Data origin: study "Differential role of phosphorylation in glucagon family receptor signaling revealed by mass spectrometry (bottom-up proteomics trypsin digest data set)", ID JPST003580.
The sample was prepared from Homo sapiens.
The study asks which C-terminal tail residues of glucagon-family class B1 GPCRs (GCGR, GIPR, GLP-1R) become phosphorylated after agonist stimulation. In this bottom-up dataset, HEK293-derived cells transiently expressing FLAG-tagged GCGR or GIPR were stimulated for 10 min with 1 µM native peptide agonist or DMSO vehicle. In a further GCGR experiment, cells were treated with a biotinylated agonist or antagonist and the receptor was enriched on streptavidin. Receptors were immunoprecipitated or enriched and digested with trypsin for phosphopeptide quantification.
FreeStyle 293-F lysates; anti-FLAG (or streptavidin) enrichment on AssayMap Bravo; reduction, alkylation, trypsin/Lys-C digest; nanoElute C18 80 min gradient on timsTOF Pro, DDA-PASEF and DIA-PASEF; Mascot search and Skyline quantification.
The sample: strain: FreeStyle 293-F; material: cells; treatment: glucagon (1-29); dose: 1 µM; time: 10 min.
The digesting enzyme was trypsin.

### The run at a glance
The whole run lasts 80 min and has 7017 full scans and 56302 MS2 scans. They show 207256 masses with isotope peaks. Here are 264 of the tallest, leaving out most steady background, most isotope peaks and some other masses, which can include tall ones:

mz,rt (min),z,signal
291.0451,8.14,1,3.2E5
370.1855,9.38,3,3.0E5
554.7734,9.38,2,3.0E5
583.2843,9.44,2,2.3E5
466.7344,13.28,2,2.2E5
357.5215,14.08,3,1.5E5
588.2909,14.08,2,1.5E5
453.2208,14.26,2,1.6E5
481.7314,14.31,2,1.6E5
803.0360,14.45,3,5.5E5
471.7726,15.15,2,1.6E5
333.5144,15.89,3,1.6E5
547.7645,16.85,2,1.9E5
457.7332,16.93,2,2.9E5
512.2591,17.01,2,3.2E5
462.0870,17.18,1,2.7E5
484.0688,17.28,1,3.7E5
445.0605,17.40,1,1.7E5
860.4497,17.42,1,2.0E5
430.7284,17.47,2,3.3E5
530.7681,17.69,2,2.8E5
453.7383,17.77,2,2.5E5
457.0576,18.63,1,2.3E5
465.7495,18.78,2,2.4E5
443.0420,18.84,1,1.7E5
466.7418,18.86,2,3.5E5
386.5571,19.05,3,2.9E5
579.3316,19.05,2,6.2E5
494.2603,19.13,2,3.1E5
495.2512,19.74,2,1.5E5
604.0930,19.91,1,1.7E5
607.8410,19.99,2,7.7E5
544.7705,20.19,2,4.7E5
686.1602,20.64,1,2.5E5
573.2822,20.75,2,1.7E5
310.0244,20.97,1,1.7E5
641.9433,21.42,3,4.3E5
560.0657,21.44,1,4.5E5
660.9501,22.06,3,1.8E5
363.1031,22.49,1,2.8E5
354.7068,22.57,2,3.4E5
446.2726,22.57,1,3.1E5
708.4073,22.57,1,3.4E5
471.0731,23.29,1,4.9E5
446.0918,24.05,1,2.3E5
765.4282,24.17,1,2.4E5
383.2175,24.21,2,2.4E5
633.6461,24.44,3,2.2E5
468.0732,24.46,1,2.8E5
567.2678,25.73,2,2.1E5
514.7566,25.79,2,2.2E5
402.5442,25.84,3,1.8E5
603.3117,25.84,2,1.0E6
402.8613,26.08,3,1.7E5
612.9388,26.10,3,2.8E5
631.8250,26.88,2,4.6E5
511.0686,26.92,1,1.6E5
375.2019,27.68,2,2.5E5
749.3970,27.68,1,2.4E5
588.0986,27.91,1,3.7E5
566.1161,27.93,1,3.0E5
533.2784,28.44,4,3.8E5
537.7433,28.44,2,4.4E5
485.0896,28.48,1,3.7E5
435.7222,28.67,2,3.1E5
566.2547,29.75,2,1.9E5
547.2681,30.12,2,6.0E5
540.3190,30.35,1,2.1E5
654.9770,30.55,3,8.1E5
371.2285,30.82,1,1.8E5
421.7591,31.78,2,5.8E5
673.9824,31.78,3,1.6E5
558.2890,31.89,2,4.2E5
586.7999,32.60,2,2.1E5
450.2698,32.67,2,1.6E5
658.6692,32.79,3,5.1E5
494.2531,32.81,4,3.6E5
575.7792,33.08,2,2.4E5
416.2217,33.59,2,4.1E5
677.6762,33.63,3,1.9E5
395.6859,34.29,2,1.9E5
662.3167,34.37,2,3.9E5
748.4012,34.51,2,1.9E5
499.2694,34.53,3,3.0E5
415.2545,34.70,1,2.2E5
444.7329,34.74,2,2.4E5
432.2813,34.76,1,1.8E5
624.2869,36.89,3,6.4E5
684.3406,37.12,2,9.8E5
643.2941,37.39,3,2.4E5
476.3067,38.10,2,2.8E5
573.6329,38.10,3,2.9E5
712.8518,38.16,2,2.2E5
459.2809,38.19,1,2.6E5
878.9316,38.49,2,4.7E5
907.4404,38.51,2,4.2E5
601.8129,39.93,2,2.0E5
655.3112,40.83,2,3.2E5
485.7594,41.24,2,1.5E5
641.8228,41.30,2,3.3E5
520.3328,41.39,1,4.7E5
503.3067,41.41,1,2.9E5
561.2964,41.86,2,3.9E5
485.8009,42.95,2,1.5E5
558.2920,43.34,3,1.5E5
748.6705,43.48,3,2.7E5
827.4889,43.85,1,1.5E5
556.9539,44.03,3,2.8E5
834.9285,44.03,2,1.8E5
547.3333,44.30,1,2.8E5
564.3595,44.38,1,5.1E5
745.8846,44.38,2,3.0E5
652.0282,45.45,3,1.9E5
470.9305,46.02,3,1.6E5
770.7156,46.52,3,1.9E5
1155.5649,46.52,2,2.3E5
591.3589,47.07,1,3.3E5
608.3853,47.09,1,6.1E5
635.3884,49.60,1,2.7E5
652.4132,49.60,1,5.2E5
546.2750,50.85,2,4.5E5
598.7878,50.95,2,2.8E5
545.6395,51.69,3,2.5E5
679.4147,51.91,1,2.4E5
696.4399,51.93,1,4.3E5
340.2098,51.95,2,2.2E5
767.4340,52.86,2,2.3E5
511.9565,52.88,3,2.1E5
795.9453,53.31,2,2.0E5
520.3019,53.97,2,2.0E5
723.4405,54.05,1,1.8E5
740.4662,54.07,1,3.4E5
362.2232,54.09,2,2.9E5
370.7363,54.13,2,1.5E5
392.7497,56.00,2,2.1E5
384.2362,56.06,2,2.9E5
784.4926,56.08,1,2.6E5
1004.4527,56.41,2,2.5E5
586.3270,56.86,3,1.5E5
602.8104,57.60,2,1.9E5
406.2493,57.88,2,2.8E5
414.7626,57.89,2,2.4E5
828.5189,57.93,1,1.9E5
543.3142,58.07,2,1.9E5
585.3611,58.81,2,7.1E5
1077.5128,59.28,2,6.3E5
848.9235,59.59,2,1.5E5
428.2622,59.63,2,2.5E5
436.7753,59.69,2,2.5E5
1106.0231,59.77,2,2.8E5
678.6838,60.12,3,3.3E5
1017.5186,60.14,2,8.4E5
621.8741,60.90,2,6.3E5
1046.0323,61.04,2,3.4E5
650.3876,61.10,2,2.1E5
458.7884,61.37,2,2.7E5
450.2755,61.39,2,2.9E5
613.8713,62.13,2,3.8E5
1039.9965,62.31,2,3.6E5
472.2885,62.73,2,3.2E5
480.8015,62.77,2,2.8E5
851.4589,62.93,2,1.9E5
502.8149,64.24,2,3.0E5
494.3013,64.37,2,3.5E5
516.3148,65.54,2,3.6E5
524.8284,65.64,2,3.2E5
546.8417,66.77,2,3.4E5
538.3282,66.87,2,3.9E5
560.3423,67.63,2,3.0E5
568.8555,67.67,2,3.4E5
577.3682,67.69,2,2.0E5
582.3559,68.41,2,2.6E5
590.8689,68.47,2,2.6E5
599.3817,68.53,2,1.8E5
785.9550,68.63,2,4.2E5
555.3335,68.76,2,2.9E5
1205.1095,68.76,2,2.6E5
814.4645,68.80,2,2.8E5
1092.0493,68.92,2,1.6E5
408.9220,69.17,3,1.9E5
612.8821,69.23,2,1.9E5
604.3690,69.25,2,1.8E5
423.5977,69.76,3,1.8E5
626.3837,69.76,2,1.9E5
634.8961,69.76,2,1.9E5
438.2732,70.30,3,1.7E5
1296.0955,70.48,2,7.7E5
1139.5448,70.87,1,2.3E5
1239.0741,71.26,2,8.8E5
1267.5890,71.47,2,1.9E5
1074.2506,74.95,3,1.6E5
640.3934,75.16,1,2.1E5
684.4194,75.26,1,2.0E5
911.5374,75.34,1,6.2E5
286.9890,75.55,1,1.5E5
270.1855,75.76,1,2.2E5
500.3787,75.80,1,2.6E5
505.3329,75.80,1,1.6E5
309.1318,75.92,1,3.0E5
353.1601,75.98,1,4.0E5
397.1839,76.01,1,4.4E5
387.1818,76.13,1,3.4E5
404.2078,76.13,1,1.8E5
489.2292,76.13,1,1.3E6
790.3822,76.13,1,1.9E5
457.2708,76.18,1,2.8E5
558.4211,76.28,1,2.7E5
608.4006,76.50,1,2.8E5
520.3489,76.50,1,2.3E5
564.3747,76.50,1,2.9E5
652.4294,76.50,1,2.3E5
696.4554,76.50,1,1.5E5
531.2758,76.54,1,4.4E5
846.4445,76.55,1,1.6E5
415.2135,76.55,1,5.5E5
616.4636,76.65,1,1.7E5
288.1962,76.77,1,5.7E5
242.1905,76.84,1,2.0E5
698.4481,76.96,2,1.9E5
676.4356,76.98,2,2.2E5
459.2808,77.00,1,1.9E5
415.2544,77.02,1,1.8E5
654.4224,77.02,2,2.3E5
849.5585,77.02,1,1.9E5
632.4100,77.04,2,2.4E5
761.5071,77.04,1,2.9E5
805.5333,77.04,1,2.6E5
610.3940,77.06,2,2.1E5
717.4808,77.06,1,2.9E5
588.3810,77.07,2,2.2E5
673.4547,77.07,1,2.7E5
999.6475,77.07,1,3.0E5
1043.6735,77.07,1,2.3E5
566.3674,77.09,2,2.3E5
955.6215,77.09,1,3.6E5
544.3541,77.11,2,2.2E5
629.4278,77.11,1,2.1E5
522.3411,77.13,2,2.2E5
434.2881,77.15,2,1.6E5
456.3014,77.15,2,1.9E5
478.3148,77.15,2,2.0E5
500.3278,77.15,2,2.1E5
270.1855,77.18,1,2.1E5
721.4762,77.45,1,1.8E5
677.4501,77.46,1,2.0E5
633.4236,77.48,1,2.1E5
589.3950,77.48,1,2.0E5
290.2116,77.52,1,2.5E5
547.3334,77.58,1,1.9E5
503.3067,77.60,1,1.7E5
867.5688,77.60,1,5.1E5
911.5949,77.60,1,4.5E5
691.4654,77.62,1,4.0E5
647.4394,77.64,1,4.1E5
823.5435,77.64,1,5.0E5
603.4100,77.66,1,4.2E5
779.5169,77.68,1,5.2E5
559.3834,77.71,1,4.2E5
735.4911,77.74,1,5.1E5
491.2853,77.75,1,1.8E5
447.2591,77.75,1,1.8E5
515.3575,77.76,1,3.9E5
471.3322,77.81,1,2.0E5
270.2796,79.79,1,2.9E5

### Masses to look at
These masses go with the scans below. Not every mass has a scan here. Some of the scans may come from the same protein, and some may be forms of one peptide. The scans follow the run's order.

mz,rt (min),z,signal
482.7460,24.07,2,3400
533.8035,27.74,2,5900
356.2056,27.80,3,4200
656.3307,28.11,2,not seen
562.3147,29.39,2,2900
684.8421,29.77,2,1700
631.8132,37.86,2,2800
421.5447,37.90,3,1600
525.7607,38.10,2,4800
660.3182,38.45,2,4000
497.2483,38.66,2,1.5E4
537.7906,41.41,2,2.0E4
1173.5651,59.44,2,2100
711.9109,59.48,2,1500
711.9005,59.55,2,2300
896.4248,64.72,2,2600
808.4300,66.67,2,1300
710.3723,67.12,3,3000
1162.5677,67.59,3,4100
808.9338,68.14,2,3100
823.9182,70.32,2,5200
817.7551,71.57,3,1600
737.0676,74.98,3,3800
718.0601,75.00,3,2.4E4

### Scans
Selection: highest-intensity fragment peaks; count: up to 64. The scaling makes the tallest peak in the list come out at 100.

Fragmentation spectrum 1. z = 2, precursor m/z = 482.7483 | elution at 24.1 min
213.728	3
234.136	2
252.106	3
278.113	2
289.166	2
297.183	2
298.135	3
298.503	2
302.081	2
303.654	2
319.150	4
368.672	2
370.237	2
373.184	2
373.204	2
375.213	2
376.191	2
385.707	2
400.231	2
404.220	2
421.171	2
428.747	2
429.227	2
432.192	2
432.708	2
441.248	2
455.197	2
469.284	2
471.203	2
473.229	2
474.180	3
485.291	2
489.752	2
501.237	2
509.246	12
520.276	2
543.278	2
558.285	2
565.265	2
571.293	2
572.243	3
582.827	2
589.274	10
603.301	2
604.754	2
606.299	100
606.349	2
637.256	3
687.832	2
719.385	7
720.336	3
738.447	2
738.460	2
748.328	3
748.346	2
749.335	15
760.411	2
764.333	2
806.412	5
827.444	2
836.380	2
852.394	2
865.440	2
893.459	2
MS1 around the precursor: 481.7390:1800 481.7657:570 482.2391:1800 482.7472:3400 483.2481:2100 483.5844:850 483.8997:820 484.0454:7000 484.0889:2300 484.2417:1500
Ions assigned: 278.113 is internal YN; 289.166 is y2; 303.654 is y5++; 432.192 is internal PGYN; 509.246 is y4; 589.274 is y5-NH3; 606.299 is y5; 719.385 is y6; 806.412 is y7; 893.459 is y8
Top hit: ASSIPGYNR
Estimated confidence: 99%
Source protein: Exportin-4 (XPO4, Q9C0E2)

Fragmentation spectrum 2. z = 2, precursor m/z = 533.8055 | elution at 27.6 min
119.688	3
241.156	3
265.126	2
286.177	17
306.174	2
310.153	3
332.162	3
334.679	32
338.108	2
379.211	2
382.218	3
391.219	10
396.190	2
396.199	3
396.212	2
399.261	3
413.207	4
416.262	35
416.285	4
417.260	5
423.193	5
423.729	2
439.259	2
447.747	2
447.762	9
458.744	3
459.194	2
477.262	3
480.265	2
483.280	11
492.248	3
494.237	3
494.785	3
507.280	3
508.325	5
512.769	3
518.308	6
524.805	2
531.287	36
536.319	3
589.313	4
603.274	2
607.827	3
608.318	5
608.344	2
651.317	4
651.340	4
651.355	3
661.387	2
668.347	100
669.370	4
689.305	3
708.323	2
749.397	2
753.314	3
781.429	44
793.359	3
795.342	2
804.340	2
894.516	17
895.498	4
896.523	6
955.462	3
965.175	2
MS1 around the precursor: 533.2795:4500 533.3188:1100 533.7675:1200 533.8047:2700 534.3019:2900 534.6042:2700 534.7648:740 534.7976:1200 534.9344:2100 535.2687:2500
Ions assigned: 286.177 is b3; 334.679 is y6++; 382.218 is y7-H2O++; 391.219 is y7++; 399.261 is b4; 416.262 is y4; 447.762 is y8++; 483.280 is y9++; 508.325 is a5; 518.308 is b5-H2O; 531.287 is y5; 536.319 is b5; 651.317 is y6-NH3; 651.340 is b6; 668.347 is y6; 781.429 is y7; 894.516 is y8
Top hit: TALIHDGLAR
Estimated confidence: 99%
Source protein: Small ribosomal subunit protein eS12 (RPS12, P25398)

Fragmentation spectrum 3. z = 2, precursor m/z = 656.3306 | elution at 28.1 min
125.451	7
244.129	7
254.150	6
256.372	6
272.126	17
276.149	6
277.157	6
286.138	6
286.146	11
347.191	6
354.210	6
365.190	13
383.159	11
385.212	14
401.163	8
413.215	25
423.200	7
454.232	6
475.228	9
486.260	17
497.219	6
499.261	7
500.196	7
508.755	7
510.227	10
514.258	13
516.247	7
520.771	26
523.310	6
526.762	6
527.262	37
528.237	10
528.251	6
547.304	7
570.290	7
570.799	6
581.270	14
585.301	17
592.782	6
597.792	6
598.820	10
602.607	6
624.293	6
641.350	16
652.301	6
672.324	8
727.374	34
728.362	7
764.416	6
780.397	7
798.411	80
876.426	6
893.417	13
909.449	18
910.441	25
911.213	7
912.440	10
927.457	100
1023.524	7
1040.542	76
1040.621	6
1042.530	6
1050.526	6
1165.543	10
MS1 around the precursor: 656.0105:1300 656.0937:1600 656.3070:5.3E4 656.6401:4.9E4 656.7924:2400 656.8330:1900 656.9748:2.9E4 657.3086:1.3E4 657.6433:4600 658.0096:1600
Ions assigned: 244.129 is a3; 272.126 is b3; 385.212 is b4; 413.215 is y3; 486.260 is a5; 510.227 is y4-NH3; 514.258 is b5; 520.771 is y9++; 527.262 is y4; 598.820 is y11++; 672.324 is b7; 727.374 is y6; 780.397 is y7-H2O; 798.411 is y7; 909.449 is y8-H2O; 910.441 is y8-NH3; 927.457 is y8; 1023.524 is y9-NH3; 1040.542 is y9; 1165.543 is b11
Top hit: DGVIEASINHEK
Estimated confidence: 99%
Source protein: 26S proteasome non-ATPase regulatory subunit 3 (PSMD3, O43242)

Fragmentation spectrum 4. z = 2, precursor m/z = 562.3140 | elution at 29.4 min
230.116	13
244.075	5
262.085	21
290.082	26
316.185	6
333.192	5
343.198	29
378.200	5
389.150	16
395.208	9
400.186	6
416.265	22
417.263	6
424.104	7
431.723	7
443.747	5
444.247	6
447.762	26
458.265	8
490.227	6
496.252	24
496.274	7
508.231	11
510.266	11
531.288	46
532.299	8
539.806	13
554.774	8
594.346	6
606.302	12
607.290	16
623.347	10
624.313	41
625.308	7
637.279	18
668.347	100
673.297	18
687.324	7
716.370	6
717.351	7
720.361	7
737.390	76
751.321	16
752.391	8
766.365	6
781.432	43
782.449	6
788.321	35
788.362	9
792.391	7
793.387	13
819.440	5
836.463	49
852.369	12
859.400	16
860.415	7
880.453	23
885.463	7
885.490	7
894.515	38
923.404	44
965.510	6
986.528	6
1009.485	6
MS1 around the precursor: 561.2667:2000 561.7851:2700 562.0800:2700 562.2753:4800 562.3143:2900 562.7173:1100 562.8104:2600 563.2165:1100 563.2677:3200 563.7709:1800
Ions assigned: 230.116 is b2; 343.198 is b3; 416.265 is y4; 447.762 is y8++; 531.288 is y5; 668.347 is y6; 781.432 is y7; 894.515 is y8
Top hit: (cam)-TALIHDGLAR
Estimated confidence: 40%
Other contenders: none of these (60%)
Source protein: Small ribosomal subunit protein eS12 (RPS12, P25398), if the peptide is right

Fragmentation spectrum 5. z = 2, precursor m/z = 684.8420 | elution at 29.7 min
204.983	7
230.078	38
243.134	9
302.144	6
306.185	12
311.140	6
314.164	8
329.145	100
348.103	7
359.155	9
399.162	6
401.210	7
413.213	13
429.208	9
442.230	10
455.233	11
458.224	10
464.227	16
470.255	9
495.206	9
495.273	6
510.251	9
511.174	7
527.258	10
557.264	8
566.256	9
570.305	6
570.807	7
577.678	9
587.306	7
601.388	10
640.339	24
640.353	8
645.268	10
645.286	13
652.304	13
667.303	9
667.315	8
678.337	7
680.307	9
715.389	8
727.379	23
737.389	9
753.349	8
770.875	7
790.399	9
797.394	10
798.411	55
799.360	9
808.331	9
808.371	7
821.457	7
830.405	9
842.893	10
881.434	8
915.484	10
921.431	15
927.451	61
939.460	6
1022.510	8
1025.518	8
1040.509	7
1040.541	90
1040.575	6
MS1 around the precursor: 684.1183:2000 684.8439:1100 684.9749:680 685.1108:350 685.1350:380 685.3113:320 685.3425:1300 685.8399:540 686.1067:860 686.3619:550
Against scan 3, this peptide measures about 57.02 Da heavier. Shared peaks include scan 3's y3, y4, y6, y7, y8 and y9. Shifted by that mass: that scan's b3 to 329.145, b4 to 442.230.
Ions assigned: 230.078 is b2; 243.134 is internal IE; 311.140 is b3-H2O; 329.145 is b3; 413.213 is y3; 442.230 is b4; 464.227 is y8++; 527.258 is y4; 570.305 is y10++; 570.807 is y10++ isotope; 640.339 is y5; 727.379 is y6; 798.411 is y7; 927.451 is y8; 1022.510 is y9-H2O; 1040.541 is y9
Top hit: (cam)-DGVIEASINHEK
Estimated confidence: 70%
Other contenders: none of these (30%)
Source protein: 26S proteasome non-ATPase regulatory subunit 3 (PSMD3, O43242), if the peptide is right

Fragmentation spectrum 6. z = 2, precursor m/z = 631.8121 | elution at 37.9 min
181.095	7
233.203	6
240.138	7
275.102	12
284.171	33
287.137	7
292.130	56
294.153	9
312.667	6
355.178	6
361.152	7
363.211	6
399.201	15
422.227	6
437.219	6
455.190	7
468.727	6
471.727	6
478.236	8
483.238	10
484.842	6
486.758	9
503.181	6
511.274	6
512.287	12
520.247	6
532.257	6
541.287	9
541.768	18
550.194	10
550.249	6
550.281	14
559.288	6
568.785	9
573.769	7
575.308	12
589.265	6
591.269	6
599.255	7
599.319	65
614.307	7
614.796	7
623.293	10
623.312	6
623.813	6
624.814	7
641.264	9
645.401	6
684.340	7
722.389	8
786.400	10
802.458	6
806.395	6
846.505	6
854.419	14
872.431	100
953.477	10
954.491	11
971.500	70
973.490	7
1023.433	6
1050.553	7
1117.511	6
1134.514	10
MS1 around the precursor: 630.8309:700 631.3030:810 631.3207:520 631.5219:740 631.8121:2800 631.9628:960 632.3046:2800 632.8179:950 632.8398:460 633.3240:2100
Ions assigned: 275.102 is b2-NH3; 284.171 is y2; 292.130 is b2; 361.152 is internal SWS; 363.211 is a3; 399.201 is y3; 478.236 is b4; 512.287 is y4; 541.287 is y9-H2O++; 541.768 is y9-NH3++; 550.249 is b9-NH3++; 550.281 is y9++; 599.319 is y5; 623.293 is precursor-NH3++; 854.419 is y7-H2O; 872.431 is y7; 953.477 is y8-H2O; 954.491 is y8-NH3; 971.500 is y8
Top hit: YQVSWSLDHK
Estimated confidence: 99%
Source protein: Translocon-associated protein subunit delta (SSR4, P51571)

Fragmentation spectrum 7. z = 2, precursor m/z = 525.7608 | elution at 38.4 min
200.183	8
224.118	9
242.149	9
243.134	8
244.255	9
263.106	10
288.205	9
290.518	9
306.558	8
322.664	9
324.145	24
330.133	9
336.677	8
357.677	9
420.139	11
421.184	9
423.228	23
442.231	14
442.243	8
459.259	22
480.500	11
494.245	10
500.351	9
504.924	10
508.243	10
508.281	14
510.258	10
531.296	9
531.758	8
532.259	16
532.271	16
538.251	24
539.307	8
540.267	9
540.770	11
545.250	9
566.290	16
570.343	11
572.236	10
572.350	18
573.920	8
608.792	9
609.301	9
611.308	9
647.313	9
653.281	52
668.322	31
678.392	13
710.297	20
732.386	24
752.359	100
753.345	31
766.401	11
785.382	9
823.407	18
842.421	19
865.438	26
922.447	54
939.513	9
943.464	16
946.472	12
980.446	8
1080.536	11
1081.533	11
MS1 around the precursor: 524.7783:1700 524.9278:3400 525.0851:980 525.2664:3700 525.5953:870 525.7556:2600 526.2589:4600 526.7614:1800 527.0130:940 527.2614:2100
Ions assigned: 330.133 is internal VDD; 423.228 is y3; 538.251 is y4; 653.281 is y5; 752.359 is y6; 865.438 is y7; 922.447 is y8
Top hit: (cam)-AGLVDDFEK
Estimated confidence: 35%
Other contenders: none of these (65%)
Source protein: ATP synthase peripheral stalk subunit d, mitochondrial (ATP5PD, O75947), if the peptide is right

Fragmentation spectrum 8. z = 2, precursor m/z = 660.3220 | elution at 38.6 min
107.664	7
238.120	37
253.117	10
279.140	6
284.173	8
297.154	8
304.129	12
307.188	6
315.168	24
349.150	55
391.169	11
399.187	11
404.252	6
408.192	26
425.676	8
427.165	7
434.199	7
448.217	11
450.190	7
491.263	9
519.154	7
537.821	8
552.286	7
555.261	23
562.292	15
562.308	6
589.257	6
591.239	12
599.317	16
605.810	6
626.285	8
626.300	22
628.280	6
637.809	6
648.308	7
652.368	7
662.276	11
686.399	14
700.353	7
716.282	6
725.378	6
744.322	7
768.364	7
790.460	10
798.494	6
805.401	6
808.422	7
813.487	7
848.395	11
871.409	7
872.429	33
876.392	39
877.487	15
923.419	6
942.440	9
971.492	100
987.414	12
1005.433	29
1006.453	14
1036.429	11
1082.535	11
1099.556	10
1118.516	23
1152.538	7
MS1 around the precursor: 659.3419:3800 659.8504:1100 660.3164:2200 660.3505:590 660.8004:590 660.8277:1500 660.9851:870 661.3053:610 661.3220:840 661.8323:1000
Relative to scan 6, this peptide measures about 57.02 Da heavier. Shared peaks include that scan's y2, y5, y7 and y8. Shifted by that mass: that scan's b2 to 349.150.
Ions assigned: 284.173 is y2; 297.154 is internal QVS-H2O; 315.168 is internal QVS; 349.150 is b2; 448.217 is b3; 599.317 is y5; 768.364 is y6-NH3; 872.429 is y7; 971.492 is y8; 1082.535 is y9-NH3; 1099.556 is y9
Top hit: (cam)-YQVSWSLDHK
Estimated confidence: 85%
Other contenders: none of these (15%)
Source protein: Translocon-associated protein subunit delta (SSR4, P51571)

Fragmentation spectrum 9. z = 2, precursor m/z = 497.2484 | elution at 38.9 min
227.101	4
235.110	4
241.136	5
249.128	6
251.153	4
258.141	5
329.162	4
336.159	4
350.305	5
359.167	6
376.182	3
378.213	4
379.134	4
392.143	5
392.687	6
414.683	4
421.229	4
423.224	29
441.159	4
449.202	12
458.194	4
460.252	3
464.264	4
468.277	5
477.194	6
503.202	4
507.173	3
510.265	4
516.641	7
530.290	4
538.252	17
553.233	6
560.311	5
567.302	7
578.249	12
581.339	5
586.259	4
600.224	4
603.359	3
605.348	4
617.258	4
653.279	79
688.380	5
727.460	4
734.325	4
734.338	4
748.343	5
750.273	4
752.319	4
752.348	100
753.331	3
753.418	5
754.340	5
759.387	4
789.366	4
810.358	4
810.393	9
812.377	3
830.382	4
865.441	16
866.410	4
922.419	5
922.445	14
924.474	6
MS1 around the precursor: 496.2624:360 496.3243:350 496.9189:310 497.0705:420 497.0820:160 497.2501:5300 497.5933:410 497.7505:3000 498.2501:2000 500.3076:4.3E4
Ions assigned: 392.143 is internal DFE; 423.224 is y3; 507.173 is internal DDFE; 538.252 is y4; 653.279 is y5; 734.338 is y6-H2O; 752.348 is y6; 865.441 is y7; 922.445 is y8
Top hit: AGLVDDFEK
Estimated confidence: 99%
Source protein: ATP synthase peripheral stalk subunit d, mitochondrial (ATP5PD, O75947)

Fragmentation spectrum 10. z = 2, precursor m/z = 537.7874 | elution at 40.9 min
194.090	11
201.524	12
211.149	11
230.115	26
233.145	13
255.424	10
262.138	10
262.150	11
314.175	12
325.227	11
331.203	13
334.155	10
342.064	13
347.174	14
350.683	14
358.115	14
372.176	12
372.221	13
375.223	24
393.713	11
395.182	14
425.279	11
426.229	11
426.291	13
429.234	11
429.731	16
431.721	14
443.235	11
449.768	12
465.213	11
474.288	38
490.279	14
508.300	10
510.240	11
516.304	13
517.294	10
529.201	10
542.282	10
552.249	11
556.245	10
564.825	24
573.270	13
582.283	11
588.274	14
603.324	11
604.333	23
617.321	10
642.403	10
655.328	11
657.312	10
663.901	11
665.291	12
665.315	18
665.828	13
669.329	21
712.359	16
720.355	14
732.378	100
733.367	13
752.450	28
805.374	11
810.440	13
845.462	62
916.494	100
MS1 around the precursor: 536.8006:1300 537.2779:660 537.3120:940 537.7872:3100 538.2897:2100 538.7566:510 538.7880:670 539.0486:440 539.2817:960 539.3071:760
Ions assigned: 230.115 is b3; 262.138 is y2; 372.176 is internal LEE; 375.223 is y3; 474.288 is y4; 603.324 is y5; 732.378 is y6; 845.462 is y7; 916.494 is y8
Top hit: SAALEEVLDK
Estimated confidence: 99%
Source protein: Exportin-4 (XPO4, Q9C0E2)

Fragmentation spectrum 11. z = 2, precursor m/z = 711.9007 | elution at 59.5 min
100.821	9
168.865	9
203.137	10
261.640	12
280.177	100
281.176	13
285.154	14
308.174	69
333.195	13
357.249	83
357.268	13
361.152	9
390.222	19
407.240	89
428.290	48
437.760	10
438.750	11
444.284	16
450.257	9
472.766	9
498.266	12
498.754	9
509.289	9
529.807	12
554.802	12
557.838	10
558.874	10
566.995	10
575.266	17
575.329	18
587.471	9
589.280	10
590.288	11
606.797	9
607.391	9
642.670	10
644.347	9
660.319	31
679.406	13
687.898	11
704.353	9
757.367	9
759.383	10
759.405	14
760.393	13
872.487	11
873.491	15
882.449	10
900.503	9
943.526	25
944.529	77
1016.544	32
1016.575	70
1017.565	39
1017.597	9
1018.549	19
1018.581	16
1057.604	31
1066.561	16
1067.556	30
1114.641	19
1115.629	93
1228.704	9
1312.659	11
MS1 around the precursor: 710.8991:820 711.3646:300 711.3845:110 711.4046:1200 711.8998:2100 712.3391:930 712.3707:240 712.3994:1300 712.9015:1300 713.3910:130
Ions assigned: 280.177 is a2; 308.174 is b2; 357.249 is y3; 407.240 is b3; 428.290 is y4; 498.266 is b8++; 575.329 is b5; 589.280 is internal PAC(cam)FL; 660.319 is internal PAC(cam)FLA; 1016.575 is y9; 1066.561 is b9; 1115.629 is y10; 1228.704 is y11
Top hit: (cam)-HIVPAC(cam)FLAPLK
Estimated confidence: 60%
Other contenders: H(cam)IVPAC(cam)FLAPLK (25%); none of these (15%)
Source protein: Exportin-T (XPOT, O43592)

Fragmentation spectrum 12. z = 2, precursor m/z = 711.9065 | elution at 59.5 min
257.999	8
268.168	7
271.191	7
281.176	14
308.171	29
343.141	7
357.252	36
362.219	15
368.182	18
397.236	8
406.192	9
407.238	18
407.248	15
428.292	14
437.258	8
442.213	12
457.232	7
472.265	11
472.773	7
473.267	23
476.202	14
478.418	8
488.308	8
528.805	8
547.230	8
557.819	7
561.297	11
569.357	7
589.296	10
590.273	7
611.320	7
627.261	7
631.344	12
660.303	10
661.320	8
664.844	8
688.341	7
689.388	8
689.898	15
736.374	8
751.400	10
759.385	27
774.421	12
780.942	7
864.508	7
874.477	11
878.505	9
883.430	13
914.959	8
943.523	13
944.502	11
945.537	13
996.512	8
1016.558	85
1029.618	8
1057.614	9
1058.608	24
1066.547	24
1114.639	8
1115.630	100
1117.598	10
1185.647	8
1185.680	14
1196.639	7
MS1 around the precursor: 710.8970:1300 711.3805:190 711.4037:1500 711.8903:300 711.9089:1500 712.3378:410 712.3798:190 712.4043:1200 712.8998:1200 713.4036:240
Ions assigned: 308.171 is b2; 357.252 is y3; 368.182 is b6++; 407.238 is b3; 428.292 is y4; 1016.558 is y9; 1066.547 is b9; 1115.630 is y10
Top hit: (cam)-HIVPAC(cam)FLAPLK
Estimated confidence: 30%
Other contenders: H(cam)IVPAC(cam)FLAPLK (10%); none of these (60%)
Source protein: Exportin-T (XPOT, O43592), if the peptide is right

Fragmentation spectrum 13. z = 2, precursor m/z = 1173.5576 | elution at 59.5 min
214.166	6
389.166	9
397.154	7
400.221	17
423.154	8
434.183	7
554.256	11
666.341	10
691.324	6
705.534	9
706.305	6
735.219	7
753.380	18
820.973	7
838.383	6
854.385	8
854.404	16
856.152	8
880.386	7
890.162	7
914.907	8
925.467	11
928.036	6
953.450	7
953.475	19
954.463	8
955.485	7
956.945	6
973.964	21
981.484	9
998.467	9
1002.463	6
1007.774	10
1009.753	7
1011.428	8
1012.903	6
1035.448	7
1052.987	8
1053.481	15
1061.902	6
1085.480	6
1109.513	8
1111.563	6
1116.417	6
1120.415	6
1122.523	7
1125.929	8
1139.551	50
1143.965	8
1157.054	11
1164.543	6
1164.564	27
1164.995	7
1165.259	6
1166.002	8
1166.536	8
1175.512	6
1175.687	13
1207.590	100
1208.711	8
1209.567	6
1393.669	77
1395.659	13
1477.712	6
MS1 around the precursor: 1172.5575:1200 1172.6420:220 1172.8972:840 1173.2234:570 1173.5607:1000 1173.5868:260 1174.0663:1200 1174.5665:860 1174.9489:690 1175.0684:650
Ions assigned: 400.221 is b4; 554.256 is internal PNNEV; 666.341 is y5; 753.380 is y6; 854.404 is b8; 953.475 is b9; 973.964 is y16++; 981.484 is y8; 1111.563 is a10; 1122.523 is b10-NH3; 1139.551 is b10; 1164.564 is precursor-H2O++; 1207.590 is y10; 1393.669 is y11
Top hit: (cam)-ALGTPNNEVWPEVESLQDYK
Estimated confidence: 40%
Other contenders: none of these (60%)
Source protein: Cyclin-dependent kinase 1 (CDK1, P06493), if the peptide is right

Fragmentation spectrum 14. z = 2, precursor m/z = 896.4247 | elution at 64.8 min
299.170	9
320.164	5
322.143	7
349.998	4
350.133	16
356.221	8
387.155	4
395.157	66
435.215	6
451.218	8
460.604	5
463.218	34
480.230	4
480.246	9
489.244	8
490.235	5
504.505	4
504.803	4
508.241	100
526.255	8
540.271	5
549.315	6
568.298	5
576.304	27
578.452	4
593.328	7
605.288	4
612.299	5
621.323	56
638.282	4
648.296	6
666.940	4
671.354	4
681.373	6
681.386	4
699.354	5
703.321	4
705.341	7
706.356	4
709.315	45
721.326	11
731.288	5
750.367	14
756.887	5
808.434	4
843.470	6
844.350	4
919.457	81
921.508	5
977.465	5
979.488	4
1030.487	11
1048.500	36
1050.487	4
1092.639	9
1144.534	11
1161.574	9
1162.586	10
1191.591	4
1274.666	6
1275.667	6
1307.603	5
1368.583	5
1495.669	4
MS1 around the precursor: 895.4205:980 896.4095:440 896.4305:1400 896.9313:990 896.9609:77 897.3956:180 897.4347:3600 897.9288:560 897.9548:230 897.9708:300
Ions assigned: 299.170 is b2; 648.296 is b5; 703.321 is y6-H2O; 721.326 is y6; 1144.534 is y9; 1307.603 is y10
Top hit: (cam)-LQDAYYIFQEMADK
Estimated confidence: 35%
Other contenders: none of these (65%)
Source protein: Coatomer subunit epsilon (COPE, O14579), if the peptide is right

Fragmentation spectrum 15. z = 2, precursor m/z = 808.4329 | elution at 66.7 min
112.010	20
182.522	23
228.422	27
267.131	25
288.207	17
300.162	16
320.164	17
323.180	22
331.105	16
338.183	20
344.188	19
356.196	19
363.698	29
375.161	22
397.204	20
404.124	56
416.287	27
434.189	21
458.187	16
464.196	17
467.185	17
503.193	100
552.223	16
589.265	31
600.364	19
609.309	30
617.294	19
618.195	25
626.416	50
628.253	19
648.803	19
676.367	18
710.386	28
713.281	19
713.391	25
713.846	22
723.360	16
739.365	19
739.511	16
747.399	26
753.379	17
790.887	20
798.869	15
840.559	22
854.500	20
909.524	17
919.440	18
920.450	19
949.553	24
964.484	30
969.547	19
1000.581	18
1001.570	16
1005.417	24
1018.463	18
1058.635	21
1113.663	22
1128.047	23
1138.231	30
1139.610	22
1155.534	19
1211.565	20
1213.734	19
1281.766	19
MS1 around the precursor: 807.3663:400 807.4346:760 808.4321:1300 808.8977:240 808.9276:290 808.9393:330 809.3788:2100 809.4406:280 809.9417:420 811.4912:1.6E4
Ions assigned: 404.124 is b3; 416.287 is y4; 503.193 is b4; 626.416 is y6; 739.511 is y7; 840.559 is y8; 1000.581 is y9; 1113.663 is y10
Top hit: (cam)-C(cam)DAVLC(cam)TLPLGVLK
Estimated confidence: 75%
Other contenders: none of these (25%)
Source protein: Lysine-specific histone demethylase 1A (KDM1A, O60341), if the peptide is right

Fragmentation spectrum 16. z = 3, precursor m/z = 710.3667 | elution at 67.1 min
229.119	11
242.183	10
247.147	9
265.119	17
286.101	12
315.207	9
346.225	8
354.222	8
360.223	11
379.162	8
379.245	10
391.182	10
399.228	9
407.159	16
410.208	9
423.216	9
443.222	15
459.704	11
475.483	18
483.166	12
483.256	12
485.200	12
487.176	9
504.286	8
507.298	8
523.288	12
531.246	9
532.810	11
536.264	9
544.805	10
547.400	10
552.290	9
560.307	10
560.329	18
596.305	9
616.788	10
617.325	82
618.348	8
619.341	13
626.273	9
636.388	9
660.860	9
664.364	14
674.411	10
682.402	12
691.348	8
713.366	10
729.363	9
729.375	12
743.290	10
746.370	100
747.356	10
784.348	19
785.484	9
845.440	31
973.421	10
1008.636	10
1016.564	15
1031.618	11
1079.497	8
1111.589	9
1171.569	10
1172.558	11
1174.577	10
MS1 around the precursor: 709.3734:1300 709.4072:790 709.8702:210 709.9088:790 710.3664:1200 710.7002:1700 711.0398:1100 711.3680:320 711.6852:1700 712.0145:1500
Ions assigned: 247.147 is b2; 360.223 is b3; 407.159 is internal GYEG; 423.216 is y8++; 560.307 is y5; 617.325 is y6; 636.388 is b5; 746.370 is y7; 747.356 is y14++; 845.440 is y8; 1171.569 is b10
Top hit: VFLIYEGYEGLVEGGENIK
Estimated confidence: 90%
Source protein: ATP-dependent 6-phosphofructokinase, liver type (PFKL, P17858)

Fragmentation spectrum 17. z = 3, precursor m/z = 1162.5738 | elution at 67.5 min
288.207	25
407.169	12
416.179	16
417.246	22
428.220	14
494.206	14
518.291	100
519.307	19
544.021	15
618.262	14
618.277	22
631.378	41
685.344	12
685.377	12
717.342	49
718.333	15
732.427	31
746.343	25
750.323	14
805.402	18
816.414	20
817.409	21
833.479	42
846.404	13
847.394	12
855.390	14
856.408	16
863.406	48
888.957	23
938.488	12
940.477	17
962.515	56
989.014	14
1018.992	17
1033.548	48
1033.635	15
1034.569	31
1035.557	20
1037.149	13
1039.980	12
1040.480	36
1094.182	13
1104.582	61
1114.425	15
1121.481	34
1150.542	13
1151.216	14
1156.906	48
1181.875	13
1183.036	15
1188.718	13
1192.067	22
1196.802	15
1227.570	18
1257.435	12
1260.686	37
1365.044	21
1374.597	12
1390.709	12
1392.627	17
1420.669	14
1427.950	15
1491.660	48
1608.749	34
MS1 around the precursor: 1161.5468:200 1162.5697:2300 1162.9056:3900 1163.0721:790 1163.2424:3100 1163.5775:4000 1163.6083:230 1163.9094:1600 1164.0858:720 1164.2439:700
Ions assigned: 288.207 is y2; 407.169 is b2; 416.179 is internal QSAE; 417.246 is y3; 494.206 is b3; 518.291 is y4; 631.378 is y5; 732.427 is y6; 750.323 is b5; 833.479 is y7; 863.406 is b6; 888.957 is y17++; 962.515 is y8; 989.014 is y19++; 1033.548 is y9; 1104.582 is y10; 1121.481 is b8; 1156.906 is precursor-NH3+++; 1260.686 is y12; 1392.627 is b11-H2O; 1491.660 is b12-H2O; 1608.749 is b13
Top hit: (cam)-YWSQQIEESTTVVTTQSAEVGAAETTLTELR
Estimated confidence: 65%
Other contenders: none of these (35%)
Source protein: Keratin, type I cytoskeletal 18 (KRT18, P05783) (or a close relative), if the peptide is right

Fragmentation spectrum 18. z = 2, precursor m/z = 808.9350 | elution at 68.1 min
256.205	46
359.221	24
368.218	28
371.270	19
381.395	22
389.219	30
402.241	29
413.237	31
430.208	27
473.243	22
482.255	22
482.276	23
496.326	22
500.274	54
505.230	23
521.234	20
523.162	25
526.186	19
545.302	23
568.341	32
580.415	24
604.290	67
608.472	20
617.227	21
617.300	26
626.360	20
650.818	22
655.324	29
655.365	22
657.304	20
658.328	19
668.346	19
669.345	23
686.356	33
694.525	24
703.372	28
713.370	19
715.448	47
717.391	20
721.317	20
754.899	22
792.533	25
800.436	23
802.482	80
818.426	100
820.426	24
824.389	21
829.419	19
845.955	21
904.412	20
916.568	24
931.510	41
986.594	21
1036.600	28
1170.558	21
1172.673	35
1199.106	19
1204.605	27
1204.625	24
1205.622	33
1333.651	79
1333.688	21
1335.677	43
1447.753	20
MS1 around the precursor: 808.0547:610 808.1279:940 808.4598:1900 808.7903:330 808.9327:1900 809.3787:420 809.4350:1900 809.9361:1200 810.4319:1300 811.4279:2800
Ions assigned: 256.205 is a2; 413.237 is b3; 482.255 is b4-H2O; 500.274 is b4; 505.230 is y4; 604.290 is y5; 658.328 is y11-H2O++; 668.346 is b5-H2O; 686.356 is b5; 717.391 is y6; 818.426 is y7; 931.510 is y8; 1204.625 is y10; 1205.622 is y10 isotope; 1333.651 is y11
Top hit: (cam)-LLESWLTLVQDDK
Estimated confidence: 75%
Other contenders: none of these (25%)
Source protein: Exportin-4 (XPO4, Q9C0E2), if the peptide is right

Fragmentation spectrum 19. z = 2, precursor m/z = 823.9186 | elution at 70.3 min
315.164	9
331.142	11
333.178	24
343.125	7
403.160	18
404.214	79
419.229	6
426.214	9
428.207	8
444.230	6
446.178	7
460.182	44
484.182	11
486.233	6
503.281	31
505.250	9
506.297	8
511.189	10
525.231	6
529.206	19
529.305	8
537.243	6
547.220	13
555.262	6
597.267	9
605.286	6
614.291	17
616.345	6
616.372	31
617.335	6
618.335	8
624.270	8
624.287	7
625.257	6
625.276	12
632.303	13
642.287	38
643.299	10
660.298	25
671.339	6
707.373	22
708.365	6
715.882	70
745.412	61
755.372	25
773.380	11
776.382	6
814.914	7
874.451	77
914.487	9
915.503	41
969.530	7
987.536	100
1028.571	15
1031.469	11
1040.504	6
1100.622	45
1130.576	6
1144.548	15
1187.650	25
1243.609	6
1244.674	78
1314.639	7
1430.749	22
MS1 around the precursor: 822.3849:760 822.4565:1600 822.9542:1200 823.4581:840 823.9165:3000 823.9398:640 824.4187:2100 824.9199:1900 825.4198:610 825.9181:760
Ions assigned: 315.164 is y3-H2O; 331.142 is internal WGS; 333.178 is y3; 403.160 is b3; 404.214 is y4; 460.182 is b4; 503.281 is y5; 529.206 is b5-H2O; 547.220 is b5; 616.372 is y6; 632.303 is a6; 642.287 is b6-H2O; 660.298 is b6; 707.373 is y13-NH3++; 715.882 is y13++; 745.412 is y7; 755.372 is b7-H2O; 773.380 is b7; 814.914 is precursor-H2O++; 874.451 is y8; 969.530 is y9-H2O; 987.536 is y9; 1031.469 is b9; 1100.622 is y10; 1144.548 is b10; 1187.650 is y11; 1243.609 is b11; 1244.674 is y12; 1314.639 is b12; 1430.749 is y13
Top hit: SEWGSLLEELVAEGK
Estimated confidence: 99%
Source protein: ATP-dependent 6-phosphofructokinase, liver type (PFKL, P17858)

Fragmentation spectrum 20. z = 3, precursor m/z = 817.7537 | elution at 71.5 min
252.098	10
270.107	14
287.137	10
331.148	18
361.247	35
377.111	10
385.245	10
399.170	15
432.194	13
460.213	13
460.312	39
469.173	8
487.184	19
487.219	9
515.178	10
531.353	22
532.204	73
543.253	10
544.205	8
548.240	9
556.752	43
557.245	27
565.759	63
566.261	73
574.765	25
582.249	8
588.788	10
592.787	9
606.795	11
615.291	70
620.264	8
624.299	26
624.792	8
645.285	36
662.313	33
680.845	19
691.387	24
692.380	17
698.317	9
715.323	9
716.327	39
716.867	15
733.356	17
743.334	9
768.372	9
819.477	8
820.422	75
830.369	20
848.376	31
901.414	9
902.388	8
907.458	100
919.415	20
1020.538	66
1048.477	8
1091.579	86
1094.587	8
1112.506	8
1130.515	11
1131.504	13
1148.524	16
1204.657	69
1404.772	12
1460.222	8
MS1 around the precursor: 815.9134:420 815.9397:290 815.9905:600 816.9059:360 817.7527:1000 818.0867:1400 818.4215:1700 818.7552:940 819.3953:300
Ions assigned: nothing assigned
Top hit: unassigned

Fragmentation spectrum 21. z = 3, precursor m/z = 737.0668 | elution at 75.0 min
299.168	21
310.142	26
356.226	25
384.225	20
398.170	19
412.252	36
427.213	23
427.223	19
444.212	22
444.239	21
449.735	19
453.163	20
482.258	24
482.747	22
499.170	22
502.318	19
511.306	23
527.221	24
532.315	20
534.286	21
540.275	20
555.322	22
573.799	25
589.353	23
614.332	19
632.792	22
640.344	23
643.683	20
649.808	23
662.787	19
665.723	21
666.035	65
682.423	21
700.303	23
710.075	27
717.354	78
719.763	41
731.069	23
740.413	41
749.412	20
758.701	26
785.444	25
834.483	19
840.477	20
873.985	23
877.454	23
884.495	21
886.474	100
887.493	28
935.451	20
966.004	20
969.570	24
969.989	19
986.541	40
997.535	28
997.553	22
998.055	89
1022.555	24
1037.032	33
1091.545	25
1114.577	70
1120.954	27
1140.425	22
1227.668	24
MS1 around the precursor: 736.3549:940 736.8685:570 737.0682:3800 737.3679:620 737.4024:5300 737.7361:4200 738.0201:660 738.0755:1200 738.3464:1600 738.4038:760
Ions assigned: 511.306 is y4; 614.332 is y10++; 640.344 is y5; 731.069 is precursor-H2O+++; 884.495 is y15++; 886.474 is y7; 997.553 is y17++; 1114.577 is y9; 1227.668 is y10
Top hit: NTPETVNLIIEVFVEVAH(cam)K
Estimated confidence: 35%
Other contenders: none of these (65%)
Source protein: Exportin-4 (XPO4, Q9C0E2), if the peptide is right

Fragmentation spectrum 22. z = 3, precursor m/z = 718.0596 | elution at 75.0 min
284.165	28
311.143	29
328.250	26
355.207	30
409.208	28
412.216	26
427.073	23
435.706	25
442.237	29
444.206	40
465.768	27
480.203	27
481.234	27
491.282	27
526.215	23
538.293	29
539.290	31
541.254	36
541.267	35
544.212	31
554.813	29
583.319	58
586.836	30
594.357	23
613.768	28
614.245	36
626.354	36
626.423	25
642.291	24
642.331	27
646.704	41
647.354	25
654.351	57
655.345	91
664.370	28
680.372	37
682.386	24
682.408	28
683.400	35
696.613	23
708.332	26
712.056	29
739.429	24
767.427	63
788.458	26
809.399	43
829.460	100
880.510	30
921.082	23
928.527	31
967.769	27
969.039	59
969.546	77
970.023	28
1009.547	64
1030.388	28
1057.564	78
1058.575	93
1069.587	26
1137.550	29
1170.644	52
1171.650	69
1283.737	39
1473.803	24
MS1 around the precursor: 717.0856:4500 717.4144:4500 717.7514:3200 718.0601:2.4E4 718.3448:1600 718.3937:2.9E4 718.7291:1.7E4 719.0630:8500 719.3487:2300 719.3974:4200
Ions assigned: 355.207 is y3; 444.206 is internal ETVN; 526.215 is b5-NH3; 583.319 is y5; 664.370 is y6-H2O; 682.386 is y6; 712.056 is precursor-H2O+++; 829.460 is y7; 928.527 is y8; 969.039 is y17++; 969.546 is y17++ isotope; 1057.564 is y9; 1058.575 is y9 isotope; 1170.644 is y10; 1171.650 is y10 isotope; 1283.737 is y11
Top hit: NTPETVNLIIEVFVEVAHK
Estimated confidence: 99%
Source protein: Exportin-4 (XPO4, Q9C0E2)

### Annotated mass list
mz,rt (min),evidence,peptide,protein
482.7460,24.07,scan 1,ASSIPGYNR,XPO4
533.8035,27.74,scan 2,TALIHDGLAR,RPS12
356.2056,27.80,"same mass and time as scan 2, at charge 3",TALIHDGLAR,RPS12
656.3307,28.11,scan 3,DGVIEASINHEK,PSMD3
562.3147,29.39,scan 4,(cam)-TALIHDGLAR (only a guess),"RPS12, if the peptide is right"
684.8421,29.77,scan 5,(cam)-DGVIEASINHEK (uncertain),"PSMD3, if the peptide is right"
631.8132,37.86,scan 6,YQVSWSLDHK,SSR4
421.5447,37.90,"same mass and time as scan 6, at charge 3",YQVSWSLDHK,SSR4
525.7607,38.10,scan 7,(cam)-AGLVDDFEK (only a guess),"ATP5PD, if the peptide is right"
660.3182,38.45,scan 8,(cam)-YQVSWSLDHK,SSR4
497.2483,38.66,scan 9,AGLVDDFEK,ATP5PD
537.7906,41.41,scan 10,SAALEEVLDK,XPO4
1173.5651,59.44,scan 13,(cam)-ALGTPNNEVWPEVESLQDYK (only a guess),"CDK1, if the peptide is right"
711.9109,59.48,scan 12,(cam)-HIVPAC(cam)FLAPLK (only a guess),"XPOT, if the peptide is right"
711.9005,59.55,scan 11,(cam)-HIVPAC(cam)FLAPLK (site uncertain),XPOT
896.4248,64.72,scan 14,(cam)-LQDAYYIFQEMADK (only a guess),"COPE, if the peptide is right"
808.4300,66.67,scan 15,(cam)-C(cam)DAVLC(cam)TLPLGVLK (uncertain),"KDM1A, if the peptide is right"
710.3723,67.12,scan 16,VFLIYEGYEGLVEGGENIK,PFKL
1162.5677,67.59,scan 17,(cam)-YWSQQIEESTTVVTTQSAEVGAAETTLTELR (uncertain),"KRT18 (or a close relative), if the peptide is right"
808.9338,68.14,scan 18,(cam)-LLESWLTLVQDDK (uncertain),"XPO4, if the peptide is right"
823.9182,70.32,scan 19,SEWGSLLEELVAEGK,PFKL
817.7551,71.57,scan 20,not assigned,-
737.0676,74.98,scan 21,NTPETVNLIIEVFVEVAH(cam)K (only a guess),"XPO4, if the peptide is right"
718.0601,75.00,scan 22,NTPETVNLIIEVFVEVAHK,XPO4

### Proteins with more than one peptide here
- Scans 1, 10 and 22: 3 peptides of Exportin-4 (XPO4, Q9C0E2). These scans cover residues 385-394, 592-600 and 847-865 of its 1151 residues. Scans 18 and 21 may belong here too.
- Scans 16 and 19: 2 peptides of ATP-dependent 6-phosphofructokinase, liver type (PFKL, P17858). These scans cover residues 48-66 and 130-144 of its 780 residues.